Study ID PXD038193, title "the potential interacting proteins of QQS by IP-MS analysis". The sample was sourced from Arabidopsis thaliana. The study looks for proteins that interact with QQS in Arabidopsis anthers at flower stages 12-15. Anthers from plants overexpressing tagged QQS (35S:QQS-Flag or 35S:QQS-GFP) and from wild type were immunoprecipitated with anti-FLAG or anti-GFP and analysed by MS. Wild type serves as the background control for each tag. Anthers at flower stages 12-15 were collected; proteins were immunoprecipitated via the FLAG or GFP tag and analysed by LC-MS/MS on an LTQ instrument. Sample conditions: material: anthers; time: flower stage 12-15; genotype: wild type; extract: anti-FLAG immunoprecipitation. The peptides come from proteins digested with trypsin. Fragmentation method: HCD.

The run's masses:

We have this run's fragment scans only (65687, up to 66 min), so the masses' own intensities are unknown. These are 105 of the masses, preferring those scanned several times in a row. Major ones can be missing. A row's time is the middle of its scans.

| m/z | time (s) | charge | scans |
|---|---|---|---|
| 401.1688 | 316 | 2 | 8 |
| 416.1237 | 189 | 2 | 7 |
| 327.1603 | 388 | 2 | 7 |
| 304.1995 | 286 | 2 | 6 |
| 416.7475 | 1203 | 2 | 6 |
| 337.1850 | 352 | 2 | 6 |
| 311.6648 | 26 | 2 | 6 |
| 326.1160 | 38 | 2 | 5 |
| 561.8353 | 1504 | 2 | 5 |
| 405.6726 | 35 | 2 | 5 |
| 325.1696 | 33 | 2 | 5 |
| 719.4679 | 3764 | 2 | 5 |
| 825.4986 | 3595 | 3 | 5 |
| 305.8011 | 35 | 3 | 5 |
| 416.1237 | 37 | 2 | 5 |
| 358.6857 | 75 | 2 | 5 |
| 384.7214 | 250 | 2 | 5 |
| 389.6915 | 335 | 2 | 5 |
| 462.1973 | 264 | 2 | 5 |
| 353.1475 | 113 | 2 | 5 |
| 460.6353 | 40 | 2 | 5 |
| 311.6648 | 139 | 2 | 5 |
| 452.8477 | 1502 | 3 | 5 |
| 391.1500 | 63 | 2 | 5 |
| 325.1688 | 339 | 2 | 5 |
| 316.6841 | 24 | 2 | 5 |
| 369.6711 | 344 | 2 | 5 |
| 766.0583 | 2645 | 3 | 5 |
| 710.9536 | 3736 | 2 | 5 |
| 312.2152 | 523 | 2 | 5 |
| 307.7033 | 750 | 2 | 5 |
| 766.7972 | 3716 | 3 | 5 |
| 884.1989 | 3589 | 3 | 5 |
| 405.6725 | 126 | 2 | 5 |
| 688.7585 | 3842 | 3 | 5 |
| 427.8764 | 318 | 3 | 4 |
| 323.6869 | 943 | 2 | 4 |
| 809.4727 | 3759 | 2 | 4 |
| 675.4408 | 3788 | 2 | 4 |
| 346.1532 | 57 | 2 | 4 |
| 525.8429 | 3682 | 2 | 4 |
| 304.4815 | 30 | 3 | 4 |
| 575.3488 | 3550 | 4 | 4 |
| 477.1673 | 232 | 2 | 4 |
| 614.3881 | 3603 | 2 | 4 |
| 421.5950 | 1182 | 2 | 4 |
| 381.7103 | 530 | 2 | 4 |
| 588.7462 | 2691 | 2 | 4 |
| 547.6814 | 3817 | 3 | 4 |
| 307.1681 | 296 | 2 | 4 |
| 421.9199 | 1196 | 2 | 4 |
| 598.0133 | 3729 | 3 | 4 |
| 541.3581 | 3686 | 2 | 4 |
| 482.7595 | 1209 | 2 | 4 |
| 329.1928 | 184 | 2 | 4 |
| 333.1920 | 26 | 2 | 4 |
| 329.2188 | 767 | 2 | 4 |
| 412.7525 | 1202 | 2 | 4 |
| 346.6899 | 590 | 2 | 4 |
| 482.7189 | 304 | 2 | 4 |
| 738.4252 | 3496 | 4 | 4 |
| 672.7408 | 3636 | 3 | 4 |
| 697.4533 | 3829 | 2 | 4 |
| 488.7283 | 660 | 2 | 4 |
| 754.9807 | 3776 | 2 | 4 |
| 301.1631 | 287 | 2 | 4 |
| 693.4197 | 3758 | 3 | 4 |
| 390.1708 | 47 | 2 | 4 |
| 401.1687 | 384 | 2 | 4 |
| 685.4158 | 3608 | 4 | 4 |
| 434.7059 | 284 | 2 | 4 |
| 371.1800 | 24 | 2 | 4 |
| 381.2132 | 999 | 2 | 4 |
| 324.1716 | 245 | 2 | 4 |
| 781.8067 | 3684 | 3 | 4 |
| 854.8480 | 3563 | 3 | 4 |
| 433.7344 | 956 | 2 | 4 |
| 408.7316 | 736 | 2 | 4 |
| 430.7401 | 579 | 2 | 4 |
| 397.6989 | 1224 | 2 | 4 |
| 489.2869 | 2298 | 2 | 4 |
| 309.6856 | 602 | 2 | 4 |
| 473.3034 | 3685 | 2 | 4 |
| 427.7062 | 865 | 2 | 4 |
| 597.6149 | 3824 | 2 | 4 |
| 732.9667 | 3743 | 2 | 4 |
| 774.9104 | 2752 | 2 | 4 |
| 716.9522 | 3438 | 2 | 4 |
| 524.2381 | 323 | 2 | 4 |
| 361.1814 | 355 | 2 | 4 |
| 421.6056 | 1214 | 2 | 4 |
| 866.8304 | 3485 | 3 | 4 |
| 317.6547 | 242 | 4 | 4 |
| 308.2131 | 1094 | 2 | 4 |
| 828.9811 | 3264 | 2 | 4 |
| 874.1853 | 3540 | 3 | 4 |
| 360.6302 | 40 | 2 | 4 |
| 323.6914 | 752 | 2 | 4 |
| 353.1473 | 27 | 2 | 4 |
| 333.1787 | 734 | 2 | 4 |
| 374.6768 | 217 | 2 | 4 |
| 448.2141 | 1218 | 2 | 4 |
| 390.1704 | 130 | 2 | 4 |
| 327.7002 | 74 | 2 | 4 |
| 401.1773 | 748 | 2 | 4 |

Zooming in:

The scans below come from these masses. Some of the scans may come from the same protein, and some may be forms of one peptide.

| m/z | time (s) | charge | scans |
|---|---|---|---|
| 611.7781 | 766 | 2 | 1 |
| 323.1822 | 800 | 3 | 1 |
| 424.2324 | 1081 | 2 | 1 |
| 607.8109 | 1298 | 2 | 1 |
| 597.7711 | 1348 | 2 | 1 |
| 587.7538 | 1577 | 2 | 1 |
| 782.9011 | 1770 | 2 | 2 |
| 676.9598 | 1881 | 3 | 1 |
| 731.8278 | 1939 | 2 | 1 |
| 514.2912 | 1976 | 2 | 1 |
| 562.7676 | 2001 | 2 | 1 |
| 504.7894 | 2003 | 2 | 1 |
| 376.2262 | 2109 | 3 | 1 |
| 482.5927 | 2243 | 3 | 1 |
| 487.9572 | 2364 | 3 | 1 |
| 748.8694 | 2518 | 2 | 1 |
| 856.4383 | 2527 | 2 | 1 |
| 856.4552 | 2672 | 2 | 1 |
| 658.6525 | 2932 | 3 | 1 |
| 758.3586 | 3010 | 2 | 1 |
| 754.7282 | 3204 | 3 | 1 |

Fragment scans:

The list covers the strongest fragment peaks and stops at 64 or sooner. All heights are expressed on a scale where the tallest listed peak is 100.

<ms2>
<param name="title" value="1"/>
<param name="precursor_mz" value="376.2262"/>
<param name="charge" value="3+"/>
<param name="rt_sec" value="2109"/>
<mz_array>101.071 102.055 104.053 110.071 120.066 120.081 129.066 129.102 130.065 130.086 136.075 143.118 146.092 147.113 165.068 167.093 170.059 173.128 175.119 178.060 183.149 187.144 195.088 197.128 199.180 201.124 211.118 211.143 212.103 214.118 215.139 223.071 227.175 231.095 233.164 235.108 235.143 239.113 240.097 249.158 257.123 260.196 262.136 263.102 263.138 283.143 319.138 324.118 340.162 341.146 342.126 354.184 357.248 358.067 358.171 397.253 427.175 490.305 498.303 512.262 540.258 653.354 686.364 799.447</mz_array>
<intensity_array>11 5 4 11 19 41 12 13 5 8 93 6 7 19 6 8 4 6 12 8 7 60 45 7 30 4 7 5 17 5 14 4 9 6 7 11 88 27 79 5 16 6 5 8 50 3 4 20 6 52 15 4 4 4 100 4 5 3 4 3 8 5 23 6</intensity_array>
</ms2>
Explained peaks:
147.11,y1
260.20,y2
397.25,y3
498.30,y4
686.36,y6
799.45,y7
215.14,b2
129.10,y1-H2O
130.09,y1-NH3
197.13,b2-H2O
187.14,a2
104.05,M immonium
110.07,H immonium
Likeliest peptide: TLLLGMTHIK
Assignment confidence: high, 99%

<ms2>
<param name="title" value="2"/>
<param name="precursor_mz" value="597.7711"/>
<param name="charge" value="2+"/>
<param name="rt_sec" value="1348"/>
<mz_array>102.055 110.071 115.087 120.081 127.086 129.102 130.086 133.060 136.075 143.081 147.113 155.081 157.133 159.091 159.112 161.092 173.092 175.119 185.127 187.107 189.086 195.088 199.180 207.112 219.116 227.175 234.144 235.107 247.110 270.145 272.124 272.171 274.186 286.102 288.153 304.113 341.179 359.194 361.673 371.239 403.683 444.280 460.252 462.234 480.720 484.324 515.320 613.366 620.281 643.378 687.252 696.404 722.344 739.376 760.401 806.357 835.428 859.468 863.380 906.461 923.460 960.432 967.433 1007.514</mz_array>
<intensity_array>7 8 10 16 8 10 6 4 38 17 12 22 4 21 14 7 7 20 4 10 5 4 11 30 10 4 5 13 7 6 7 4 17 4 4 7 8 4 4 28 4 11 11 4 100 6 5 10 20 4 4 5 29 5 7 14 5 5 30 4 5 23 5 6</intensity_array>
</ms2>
Explained peaks:
175.12,y1
274.19,y2
460.25,y4
620.28,y5
806.36,y6
403.68,y6++
863.38,y7
960.43,y8
480.72,y8++
235.11,b2
207.11,a2
127.09,int. PG-CO
155.08,int. PG
687.25,int. PGWC(+57.02)GE
102.06,E immonium
136.08,Y immonium
159.09,W immonium
Likeliest peptide: YAPGWC(+57.02)GEVR
Assignment confidence: high, 99%

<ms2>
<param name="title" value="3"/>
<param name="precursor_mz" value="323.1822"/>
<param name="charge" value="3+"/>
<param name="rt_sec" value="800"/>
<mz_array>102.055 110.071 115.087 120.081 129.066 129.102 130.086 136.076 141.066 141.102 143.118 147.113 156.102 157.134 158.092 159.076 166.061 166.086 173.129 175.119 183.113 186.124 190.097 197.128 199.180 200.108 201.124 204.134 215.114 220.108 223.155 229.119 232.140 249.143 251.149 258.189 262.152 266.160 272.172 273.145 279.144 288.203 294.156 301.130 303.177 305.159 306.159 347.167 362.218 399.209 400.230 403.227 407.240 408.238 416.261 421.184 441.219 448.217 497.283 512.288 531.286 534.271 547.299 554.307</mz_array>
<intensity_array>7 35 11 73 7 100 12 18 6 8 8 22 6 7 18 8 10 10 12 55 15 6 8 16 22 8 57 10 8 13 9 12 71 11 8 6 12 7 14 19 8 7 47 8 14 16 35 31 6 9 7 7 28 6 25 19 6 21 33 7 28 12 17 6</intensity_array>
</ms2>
Explained peaks: no assignments
Likeliest peptide: unidentified

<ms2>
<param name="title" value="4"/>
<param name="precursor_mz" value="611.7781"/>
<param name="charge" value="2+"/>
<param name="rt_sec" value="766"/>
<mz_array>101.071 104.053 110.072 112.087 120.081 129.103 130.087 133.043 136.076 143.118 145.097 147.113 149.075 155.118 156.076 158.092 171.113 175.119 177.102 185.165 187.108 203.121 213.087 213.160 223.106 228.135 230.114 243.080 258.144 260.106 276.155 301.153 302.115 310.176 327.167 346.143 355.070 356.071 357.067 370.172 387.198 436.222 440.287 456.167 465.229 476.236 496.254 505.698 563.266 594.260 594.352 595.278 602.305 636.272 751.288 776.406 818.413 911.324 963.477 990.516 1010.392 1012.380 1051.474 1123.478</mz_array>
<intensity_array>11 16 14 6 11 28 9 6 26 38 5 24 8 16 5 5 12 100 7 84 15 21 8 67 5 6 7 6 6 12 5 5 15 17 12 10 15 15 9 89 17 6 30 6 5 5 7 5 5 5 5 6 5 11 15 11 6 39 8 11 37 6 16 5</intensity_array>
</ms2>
Explained peaks:
147.11,y1
276.16,y2
476.24,y4
636.27,y5
751.29,y6
911.32,y7
456.17,y7++
1010.39,y8
505.70,y8++
1123.48,y9
213.16,b2
129.10,y1-H2O
130.09,y1-NH3
258.14,y2-H2O
185.17,a2
133.04,C(cam) immonium
Likeliest peptide: VLVC(+57.02)DC(+57.02)AEEK
Assignment confidence: high, 99%

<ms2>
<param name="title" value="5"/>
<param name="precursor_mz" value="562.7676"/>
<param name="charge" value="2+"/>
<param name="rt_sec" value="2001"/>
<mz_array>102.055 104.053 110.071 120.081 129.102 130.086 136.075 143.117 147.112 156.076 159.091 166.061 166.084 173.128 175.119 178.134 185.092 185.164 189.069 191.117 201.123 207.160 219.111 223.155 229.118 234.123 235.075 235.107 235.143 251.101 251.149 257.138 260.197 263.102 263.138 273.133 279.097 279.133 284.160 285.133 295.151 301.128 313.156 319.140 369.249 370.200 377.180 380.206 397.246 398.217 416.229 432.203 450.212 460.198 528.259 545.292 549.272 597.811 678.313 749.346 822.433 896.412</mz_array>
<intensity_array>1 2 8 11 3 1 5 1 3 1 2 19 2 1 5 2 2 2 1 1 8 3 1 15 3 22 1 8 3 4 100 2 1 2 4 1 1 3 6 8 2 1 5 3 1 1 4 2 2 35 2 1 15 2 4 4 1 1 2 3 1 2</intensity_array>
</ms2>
Explained peaks:
147.11,y1
260.20,y2
549.27,y4
678.31,y5
749.35,y6
896.41,y7
229.12,b2
129.10,y1-H2O
130.09,y1-NH3
201.12,a2
102.06,E immonium
120.08,F immonium
Likeliest peptide: DLFAEEC(+57.02)LK
Assignment confidence: fairly high, 90%

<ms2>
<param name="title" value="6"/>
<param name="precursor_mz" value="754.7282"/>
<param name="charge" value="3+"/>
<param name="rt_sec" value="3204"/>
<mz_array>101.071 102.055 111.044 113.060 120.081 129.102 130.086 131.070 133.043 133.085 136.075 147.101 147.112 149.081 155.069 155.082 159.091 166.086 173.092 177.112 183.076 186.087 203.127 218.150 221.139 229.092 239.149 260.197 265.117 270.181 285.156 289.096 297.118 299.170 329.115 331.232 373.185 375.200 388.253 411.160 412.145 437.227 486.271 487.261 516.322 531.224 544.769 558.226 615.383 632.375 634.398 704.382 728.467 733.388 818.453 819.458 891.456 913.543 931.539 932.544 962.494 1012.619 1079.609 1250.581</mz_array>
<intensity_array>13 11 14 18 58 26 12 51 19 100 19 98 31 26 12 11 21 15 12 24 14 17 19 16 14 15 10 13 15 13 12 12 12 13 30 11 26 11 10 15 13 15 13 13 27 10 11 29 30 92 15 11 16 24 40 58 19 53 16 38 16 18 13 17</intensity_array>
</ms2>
Explained peaks:
147.11,y1
218.15,y2
331.23,y3
615.38,y6
728.47,y7
913.54,y9
1012.62,y10
733.39,b7
891.46,b9
962.49,b10
1250.58,b13
129.10,y1-H2O
130.09,y1-NH3
437.23,b9-H2O++
270.18,int. LVG
285.16,int. VGQ
289.10,int. AC(+57.02)G
299.17,int. GQL
101.07,Q immonium
120.08,F immonium
133.04,C(cam) immonium
Likeliest peptide: KGDSVFVSAAC(+57.02)GAVGQLVGQLAK
Assignment confidence: fairly high, 90%
Apparently also in the isolation window: EANNFLWPFQLK (2+), giving y2 260.20, y3 388.25, y5 632.38, y6 818.45, y7 931.54

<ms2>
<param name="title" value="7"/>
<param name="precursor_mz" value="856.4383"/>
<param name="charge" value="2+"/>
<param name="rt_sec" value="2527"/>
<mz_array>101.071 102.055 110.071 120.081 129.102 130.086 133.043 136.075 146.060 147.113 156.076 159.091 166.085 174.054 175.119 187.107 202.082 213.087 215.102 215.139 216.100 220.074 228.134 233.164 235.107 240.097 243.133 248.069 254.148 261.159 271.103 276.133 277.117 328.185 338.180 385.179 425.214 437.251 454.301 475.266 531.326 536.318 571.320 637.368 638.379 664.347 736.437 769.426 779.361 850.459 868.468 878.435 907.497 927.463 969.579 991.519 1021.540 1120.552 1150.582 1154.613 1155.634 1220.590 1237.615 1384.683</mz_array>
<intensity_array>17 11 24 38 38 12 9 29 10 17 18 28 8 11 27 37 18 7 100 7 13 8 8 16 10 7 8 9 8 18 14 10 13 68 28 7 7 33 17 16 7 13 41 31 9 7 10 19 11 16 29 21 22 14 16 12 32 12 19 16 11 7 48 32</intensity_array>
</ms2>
Explained peaks:
175.12,y1
338.18,y2
437.25,y3
536.32,y4
637.37,y5
736.44,y6
907.50,y8
1021.54,y9
1150.58,y10
1237.62,y11
1384.68,y12
215.10,b2
328.19,b3
1220.59,y11-NH3
187.11,a2
233.16,int. IF-CO
235.11,int. FS
261.16,int. IF
102.06,E immonium
120.08,F immonium
136.08,Y immonium
Likeliest peptide: DVIFSENGNVTVVYR
Assignment confidence: high, 99%

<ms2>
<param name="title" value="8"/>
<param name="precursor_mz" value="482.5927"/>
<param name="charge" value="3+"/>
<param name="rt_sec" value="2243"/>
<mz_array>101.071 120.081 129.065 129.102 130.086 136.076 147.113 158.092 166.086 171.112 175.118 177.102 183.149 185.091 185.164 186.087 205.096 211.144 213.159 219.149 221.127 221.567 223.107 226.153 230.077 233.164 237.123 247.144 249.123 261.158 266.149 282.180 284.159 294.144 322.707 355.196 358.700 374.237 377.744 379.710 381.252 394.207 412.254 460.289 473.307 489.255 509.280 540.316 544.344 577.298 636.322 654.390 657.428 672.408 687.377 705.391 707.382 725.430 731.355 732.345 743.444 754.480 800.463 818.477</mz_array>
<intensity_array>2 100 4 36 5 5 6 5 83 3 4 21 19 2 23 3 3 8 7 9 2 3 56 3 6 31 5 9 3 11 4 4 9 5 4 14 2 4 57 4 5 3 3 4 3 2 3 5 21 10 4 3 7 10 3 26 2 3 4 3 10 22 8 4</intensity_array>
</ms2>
Explained peaks: no assignments
Likeliest peptide: unidentified

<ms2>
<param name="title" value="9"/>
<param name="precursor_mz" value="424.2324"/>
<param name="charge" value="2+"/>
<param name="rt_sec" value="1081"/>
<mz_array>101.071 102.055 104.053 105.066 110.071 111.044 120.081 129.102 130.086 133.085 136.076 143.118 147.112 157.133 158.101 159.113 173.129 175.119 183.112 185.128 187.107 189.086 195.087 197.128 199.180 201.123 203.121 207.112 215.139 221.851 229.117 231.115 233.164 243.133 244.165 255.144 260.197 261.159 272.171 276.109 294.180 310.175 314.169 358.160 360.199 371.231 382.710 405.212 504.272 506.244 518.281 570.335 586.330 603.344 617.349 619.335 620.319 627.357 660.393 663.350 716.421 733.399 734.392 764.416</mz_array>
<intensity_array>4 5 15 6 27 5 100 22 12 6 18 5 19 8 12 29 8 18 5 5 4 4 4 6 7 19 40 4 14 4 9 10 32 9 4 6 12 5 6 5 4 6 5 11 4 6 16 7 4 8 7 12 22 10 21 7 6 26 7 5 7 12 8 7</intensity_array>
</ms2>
Explained peaks:
147.11,y1
260.20,y2
518.28,y4
617.35,y5
716.42,y6
231.12,b2
129.10,y1-H2O
130.09,y1-NH3
371.23,y3-H2O
203.12,a2
102.06,E immonium
104.05,M immonium
Likeliest peptide: MVVEEIK
Assignment confidence: high, 98%
Apparently also in the isolation window: FLSC(+57.02)HGPLANR (3+), giving y1 175.12, b2 261.16, y3 360.20, y5 570.34, y6 627.36, y7 764.42

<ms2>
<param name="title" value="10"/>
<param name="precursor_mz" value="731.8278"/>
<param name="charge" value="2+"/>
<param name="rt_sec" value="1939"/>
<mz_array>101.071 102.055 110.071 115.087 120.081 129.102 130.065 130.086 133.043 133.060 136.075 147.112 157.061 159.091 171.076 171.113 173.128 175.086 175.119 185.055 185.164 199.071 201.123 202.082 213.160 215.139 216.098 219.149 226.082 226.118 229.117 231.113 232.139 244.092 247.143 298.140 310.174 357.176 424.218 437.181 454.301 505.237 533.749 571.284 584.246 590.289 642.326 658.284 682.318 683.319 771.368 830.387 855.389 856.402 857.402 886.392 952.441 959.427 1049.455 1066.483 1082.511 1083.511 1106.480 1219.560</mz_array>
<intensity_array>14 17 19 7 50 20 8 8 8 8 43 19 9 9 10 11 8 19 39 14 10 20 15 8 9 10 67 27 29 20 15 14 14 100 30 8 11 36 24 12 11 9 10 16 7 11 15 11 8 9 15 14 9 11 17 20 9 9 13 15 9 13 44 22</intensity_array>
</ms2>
Explained peaks:
147.11,y1
310.17,y2
424.22,y3
571.28,y4
642.33,y5
771.37,y6
886.39,y7
1049.46,y8
1106.48,y9
1219.56,y10
244.09,b2
357.18,b3
129.10,y1-H2O
130.09,y1-NH3
226.08,b2-H2O
216.10,a2
171.11,int. LG
102.06,E immonium
120.08,F immonium
136.08,Y immonium
Likeliest peptide: NELGYDEAFNYK
Assignment confidence: high, 99%

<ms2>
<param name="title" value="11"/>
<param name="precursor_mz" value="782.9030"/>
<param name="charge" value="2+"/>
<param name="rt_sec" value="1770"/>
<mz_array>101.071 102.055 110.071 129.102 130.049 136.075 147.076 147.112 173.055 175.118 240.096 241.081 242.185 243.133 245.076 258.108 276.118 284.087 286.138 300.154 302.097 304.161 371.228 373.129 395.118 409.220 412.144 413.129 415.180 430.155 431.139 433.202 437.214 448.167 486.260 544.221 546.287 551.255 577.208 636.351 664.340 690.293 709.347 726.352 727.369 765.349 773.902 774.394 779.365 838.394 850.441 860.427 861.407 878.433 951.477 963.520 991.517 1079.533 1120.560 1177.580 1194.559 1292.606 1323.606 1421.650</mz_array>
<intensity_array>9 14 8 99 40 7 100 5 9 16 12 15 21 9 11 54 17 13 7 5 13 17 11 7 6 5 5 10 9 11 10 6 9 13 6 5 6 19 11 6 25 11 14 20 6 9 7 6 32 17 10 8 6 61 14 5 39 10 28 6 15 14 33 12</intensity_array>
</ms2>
Explained peaks:
175.12,y1
304.16,y2
433.20,y3
546.29,y4
709.35,y5
838.39,y6
951.48,y7
1079.53,y8
1194.56,y9
1323.61,y10
726.35,y11++
242.19,b2
371.23,b3
101.07,Q immonium
102.06,E immonium
136.08,Y immonium
Likeliest peptide: LKEDQLEYLEER
Assignment confidence: fairly high, 90%

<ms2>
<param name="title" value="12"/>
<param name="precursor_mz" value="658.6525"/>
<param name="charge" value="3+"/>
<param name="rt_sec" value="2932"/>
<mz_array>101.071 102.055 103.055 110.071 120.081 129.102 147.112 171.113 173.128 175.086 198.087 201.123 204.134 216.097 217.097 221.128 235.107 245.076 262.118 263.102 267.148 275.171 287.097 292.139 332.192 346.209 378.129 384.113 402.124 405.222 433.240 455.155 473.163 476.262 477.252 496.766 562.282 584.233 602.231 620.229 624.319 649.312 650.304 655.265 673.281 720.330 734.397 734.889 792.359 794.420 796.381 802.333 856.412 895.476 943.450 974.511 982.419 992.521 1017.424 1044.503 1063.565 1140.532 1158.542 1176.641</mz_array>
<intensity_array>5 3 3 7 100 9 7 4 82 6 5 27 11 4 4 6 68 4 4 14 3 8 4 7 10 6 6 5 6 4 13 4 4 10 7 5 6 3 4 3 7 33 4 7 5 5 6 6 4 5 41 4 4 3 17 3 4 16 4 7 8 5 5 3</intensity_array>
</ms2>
Explained peaks:
147.11,y1
275.17,y3
346.21,y4
477.25,y5
624.32,y6
794.42,y8
895.48,y9
992.52,y10
496.77,y10++
1063.57,y11
1176.64,y12
734.40,y15++
856.41,y17++
263.10,b2
378.13,b3
982.42,b9
129.10,y1-H2O
201.12,y2-NH3
974.51,y10-H2O
235.11,a2
171.11,int. GL
245.08,int. DE
292.14,int. PGH
405.22,int. PGHL
476.26,int. PGHLA
102.06,E immonium
110.07,H immonium
120.08,F immonium
Likeliest peptide: DFDEPGHLAPTGLFMAGAK
Assignment confidence: high, 99%

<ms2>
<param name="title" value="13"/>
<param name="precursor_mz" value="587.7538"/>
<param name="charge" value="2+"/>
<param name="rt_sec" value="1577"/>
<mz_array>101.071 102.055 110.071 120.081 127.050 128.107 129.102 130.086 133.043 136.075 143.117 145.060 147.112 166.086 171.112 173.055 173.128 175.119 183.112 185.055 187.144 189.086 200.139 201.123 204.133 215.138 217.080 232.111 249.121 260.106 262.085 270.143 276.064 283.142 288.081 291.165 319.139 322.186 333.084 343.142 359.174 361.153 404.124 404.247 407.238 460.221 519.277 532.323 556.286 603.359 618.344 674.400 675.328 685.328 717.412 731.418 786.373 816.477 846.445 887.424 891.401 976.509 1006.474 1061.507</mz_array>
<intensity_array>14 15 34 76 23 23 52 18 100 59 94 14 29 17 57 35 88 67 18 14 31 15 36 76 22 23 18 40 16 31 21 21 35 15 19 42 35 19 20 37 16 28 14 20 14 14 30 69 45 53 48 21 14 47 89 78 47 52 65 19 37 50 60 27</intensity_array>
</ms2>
Explained peaks:
175.12,y1
322.19,y2
556.29,y4
685.33,y5
786.37,y6
887.42,y7
173.06,b2
288.08,b3
145.06,a2
102.06,E immonium
120.08,F immonium
Likeliest peptide: GDDTTESFFR
Assignment confidence: high, 99%

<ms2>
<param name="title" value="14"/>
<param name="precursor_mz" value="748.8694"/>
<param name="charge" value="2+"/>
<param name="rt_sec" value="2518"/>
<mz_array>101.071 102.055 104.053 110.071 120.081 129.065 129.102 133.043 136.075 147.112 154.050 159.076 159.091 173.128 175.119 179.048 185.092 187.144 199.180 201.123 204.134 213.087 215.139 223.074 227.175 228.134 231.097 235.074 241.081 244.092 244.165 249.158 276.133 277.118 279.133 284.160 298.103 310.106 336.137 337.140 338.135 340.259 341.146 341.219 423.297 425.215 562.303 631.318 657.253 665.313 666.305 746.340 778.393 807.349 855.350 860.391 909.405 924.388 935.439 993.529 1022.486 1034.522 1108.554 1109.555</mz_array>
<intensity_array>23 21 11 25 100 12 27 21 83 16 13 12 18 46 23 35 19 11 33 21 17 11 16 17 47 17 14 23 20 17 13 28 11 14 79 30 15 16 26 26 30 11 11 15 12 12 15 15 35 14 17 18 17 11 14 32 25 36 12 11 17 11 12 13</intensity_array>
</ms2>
Explained peaks:
223.07,y2
310.11,y3
657.25,y6
855.35,y8
159.08,y2-CH4SO
185.09,b2-H2O
284.16,b3-H2O
104.05,M immonium
136.08,Y immonium
Likeliest peptide: TTVINLPTPSYSM(+15.99)G
Assignment confidence: low, 45%
Alternative assignments: QLM(+15.99)ELAFGLEDSK (very low, 10%)

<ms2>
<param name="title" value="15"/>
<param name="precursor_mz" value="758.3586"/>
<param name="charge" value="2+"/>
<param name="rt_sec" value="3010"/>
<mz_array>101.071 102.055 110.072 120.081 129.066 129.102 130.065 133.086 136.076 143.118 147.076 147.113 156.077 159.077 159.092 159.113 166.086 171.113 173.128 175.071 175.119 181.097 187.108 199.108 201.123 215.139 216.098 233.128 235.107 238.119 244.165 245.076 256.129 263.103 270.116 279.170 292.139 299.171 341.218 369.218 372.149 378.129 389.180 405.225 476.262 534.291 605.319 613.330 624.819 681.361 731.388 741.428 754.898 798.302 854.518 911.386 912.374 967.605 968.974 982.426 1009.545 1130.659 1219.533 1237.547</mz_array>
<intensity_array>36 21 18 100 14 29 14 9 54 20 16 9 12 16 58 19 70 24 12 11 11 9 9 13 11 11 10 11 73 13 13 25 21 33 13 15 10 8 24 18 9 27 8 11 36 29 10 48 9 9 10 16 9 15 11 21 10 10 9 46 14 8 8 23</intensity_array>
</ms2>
Compared with scan 12, the neutral mass is about 458.23 Da lighter. The peaks in common include that scan's b2, b3 and b9. Shifted by that mass: scan 12's y6 to 166.09 (y1 here), y10 to 534.29 (y5 here).
Explained peaks:
166.09,y1
279.17,y2
534.29,y5
1009.55,y10
263.10,b2
378.13,b3
798.30,b7
911.39,b8
982.43,b9
1237.55,b12
1219.53,b12-H2O
235.11,a2
238.12,int. PTG-H2O
256.13,int. PTG
292.14,int. PGH
405.23,int. PGHL
476.26,int. PGHLA
102.06,E immonium
110.07,H immonium
120.08,F immonium
Likeliest peptide: DFDEPGHLAPTGLF
Assignment confidence: high, 99%

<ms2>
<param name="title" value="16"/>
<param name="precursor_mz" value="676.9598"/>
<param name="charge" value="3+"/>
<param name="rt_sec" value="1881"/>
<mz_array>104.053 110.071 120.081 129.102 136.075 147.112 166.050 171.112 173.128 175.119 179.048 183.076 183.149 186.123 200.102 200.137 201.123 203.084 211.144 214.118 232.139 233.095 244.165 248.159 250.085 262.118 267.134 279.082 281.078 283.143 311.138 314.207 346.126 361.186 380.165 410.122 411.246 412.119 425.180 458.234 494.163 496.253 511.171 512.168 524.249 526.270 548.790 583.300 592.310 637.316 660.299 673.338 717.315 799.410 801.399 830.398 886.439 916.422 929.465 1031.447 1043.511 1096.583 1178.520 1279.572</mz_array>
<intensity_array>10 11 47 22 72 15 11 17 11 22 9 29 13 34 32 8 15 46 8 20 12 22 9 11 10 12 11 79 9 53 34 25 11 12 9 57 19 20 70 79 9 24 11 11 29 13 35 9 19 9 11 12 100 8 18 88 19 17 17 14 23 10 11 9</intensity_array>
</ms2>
Explained peaks:
175.12,y1
411.25,y3
526.27,y4
673.34,y5
801.40,y7
916.42,y8
1031.45,y9
1178.52,y10
1279.57,y11
200.10,b2
183.08,b2-NH3
110.07,H immonium
120.08,F immonium
136.08,Y immonium
Likeliest peptide: AQGGSYGETFDDGAFDHVR
Assignment confidence: high, 99%
Apparently also in the isolation window: YFNVIGSDPEGR (2+), giving y2 232.14, b2 311.14, b3 425.18, y4 458.23, b4 524.25, y7 717.32, y8 830.40, y9 929.47, y10 1043.51

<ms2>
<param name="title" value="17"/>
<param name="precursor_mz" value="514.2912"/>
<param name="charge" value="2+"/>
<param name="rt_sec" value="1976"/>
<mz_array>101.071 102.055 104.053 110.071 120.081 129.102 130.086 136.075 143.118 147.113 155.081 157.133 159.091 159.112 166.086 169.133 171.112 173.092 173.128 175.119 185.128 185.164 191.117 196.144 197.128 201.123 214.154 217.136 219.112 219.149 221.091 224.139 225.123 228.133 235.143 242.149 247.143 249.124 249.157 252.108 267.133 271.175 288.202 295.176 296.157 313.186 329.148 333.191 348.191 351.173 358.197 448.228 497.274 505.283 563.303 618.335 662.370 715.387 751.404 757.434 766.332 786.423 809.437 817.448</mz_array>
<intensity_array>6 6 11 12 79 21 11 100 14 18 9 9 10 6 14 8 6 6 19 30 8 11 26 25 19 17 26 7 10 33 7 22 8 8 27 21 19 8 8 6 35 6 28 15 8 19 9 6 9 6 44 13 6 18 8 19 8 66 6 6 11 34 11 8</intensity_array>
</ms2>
Explained peaks:
175.12,y1
448.23,y3
618.34,y5
715.39,y6
358.20,y6++
786.42,y7
242.15,b2
313.19,b3
224.14,b2-H2O
225.12,b2-NH3
295.18,b3-H2O
296.16,b3-NH3
101.07,a1
214.15,a2
505.28,precursor-H2O++
159.09,W immonium
Likeliest peptide: QLAPGISWR
Assignment confidence: fairly high, 90%

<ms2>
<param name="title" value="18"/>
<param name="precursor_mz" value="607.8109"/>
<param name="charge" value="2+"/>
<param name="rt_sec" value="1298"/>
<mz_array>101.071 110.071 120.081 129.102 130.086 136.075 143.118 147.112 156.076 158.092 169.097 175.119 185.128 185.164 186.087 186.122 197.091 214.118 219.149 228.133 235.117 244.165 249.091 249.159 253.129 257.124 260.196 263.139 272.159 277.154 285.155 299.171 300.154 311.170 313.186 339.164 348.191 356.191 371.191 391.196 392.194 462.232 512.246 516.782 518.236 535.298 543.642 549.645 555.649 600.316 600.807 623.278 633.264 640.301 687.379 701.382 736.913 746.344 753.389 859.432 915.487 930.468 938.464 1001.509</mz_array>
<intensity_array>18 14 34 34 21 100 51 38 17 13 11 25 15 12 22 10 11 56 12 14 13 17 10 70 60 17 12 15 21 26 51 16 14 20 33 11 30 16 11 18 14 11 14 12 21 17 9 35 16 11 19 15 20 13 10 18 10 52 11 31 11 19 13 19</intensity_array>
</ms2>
Explained peaks:
147.11,y1
244.17,y2
518.24,y4
633.26,y5
746.34,y6
859.43,y7
930.47,y8
1001.51,y9
214.12,b2
285.16,b3
356.19,b4
129.10,y1-H2O
130.09,y1-NH3
197.09,b2-NH3
339.16,b4-NH3
186.12,a2
257.12,int. NAA
Likeliest peptide: VNAAILDC(+57.02)NPK
Assignment confidence: high, 99%

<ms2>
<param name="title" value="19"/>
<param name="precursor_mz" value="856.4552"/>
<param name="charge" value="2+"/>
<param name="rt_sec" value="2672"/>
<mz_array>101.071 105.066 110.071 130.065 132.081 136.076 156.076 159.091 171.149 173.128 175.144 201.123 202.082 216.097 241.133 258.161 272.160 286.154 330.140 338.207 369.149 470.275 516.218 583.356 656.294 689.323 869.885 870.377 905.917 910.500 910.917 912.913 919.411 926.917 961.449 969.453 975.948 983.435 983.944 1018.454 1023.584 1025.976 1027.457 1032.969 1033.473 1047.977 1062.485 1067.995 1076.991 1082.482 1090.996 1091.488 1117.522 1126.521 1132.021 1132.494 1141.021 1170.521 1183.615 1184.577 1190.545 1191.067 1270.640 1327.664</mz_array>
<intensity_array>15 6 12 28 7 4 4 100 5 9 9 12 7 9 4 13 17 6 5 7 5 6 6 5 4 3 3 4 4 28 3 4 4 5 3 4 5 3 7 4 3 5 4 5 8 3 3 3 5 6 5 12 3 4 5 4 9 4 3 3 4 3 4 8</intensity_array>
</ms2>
Explained peaks:
470.28,y4
583.36,y5
910.50,y8
1023.58,y9
1183.62,y10
1270.64,y11
1327.66,y12
201.12,b2
272.16,b3
689.32,b7
173.13,a2
Likeliest peptide: TVALGSC(+57.02)IPTELPTPR
Assignment confidence: high, 99%

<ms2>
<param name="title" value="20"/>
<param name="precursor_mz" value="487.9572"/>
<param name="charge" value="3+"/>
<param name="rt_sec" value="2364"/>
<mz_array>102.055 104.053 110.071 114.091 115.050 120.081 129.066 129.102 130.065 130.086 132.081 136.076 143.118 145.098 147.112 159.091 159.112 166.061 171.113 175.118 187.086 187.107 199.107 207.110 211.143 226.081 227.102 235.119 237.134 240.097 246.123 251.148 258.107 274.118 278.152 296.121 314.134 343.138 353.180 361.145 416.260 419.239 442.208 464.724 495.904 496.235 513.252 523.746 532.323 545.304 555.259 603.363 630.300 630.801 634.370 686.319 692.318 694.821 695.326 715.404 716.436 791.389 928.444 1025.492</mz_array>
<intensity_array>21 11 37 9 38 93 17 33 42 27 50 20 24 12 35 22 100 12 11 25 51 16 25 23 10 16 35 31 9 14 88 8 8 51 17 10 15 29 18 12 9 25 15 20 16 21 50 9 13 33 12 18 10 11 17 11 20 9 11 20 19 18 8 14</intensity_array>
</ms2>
Explained peaks:
175.12,y1
416.26,y3
545.30,y4
715.40,y6
251.15,b2
634.37,b7
102.06,E immonium
110.07,H immonium
Likeliest peptide: IHVAVGGLGIEQIR
Assignment confidence: fairly high, 90%
Apparently also in the isolation window: SWSVPESFPHVHNYMK (4+), giving y1 147.11, b2 274.12, y2 278.15, y4 555.26, y5 692.32, y6 791.39, y7 928.44, y8 1025.49

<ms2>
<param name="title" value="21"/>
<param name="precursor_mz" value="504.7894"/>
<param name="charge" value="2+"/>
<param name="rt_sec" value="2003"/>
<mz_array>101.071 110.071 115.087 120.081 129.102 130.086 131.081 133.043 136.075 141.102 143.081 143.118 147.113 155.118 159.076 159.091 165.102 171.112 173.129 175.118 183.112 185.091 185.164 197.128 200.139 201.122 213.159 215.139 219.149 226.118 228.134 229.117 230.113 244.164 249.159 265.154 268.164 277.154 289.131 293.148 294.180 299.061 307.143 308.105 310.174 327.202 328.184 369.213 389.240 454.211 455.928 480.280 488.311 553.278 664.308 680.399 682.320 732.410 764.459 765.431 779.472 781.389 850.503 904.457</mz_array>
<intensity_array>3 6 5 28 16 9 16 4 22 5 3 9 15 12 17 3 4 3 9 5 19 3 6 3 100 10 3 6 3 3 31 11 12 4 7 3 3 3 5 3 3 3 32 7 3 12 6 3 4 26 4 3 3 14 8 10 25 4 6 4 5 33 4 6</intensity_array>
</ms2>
Explained peaks:
147.11,y1
294.18,y2
480.28,y4
680.40,y6
779.47,y7
850.50,y8
159.08,b2
230.11,b3
129.10,y1-H2O
130.09,y1-NH3
277.15,y2-NH3
131.08,a2
120.08,F immonium
Likeliest peptide: SAAVSISVFK
Assignment confidence: high, 99%

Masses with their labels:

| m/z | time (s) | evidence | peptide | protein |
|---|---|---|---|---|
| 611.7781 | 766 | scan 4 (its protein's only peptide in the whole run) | VLVC(+57.02)DC(+57.02)AEEK | PDP3 (rests on one peptide) |
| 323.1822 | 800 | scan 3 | unlabelled | - |
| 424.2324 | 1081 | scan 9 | MVVEEIK | UGT90A1 |
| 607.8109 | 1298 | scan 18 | VNAAILDC(+57.02)NPK | Transcription regulator (A0A178WMX0) |
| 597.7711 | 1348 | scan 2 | YAPGWC(+57.02)GEVR | RAD52-2 |
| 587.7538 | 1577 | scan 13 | GDDTTESFFR | Transcription regulator (A0A178WMX0) |
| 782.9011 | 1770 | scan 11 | LKEDQLEYLEER | HSP90-2 |
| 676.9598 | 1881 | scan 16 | AQGGSYGETFDDGAFDHVR | JAL5 |
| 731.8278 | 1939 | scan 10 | NELGYDEAFNYK | hypothetical protein (A0A7G2E6P1) |
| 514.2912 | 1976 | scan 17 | QLAPGISWR | Transcription regulator (A0A178WMX0) |
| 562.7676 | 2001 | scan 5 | DLFAEEC(+57.02)LK | Transcription regulator (A0A178WMX0) |
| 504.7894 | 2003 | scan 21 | SAAVSISVFK | UGT90A1 |
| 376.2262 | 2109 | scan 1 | TLLLGMTHIK | Transcription regulator (A0A178WMX0) |
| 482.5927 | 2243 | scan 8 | unlabelled | - |
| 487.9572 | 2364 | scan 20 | IHVAVGGLGIEQIR | JAL5 |
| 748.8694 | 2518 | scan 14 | TTVINLPTPSYSM(+15.99)G (only a guess) | - |
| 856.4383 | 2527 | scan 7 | DVIFSENGNVTVVYR | RAD52-2 |
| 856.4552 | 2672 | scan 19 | TVALGSC(+57.02)IPTELPTPR | Transcription regulator (A0A178WMX0) |
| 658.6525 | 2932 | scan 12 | DFDEPGHLAPTGLFMAGAK | PRF4 |
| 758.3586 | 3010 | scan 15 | DFDEPGHLAPTGLF | PRF4 |
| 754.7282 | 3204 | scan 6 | KGDSVFVSAAC(+57.02)GAVGQLVGQLAK | hypothetical protein (A0A7G2E6P1) |

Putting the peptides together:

- Scans 1, 5, 13, 17, 18 and 19: 6 peptides of Transcription regulator (AXX17_At1g01200, A0A178WMX0). These scans cover residues 291-306, 319-327, 456-465, 572-580, 638-648 and 1890-1899 of its 2378 residues.
- Scans 2 and 7: 2 peptides of DNA repair RAD52-like protein 2, chloroplastic (RAD52-2, Q9FIJ4). These scans cover residues 122-146 of its 199 residues.
- Scans 6 and 10: 2 peptides of hypothetical protein (AT9943_LOCUS4695, A0A7G2E6P1). These scans cover residues 159-181 and 202-213 of its 841 residues.
- Scans 9 and 21: 2 peptides of UDP-glycosyltransferase 90A1 (UGT90A1, Q9ZVX4). These scans cover residues 152-161 and 391-397 of its 478 residues.
- Scans 12 and 15: 2 peptides of Profilin-4 (PRF4, Q38904). These scans cover residues 56-74 of its 134 residues.
- Scans 16 and 20: 2 peptides of Jacalin-related lectin 5 (JAL5, Q9ZU23). These scans cover residues 456-469 and 589-607 of its 730 residues.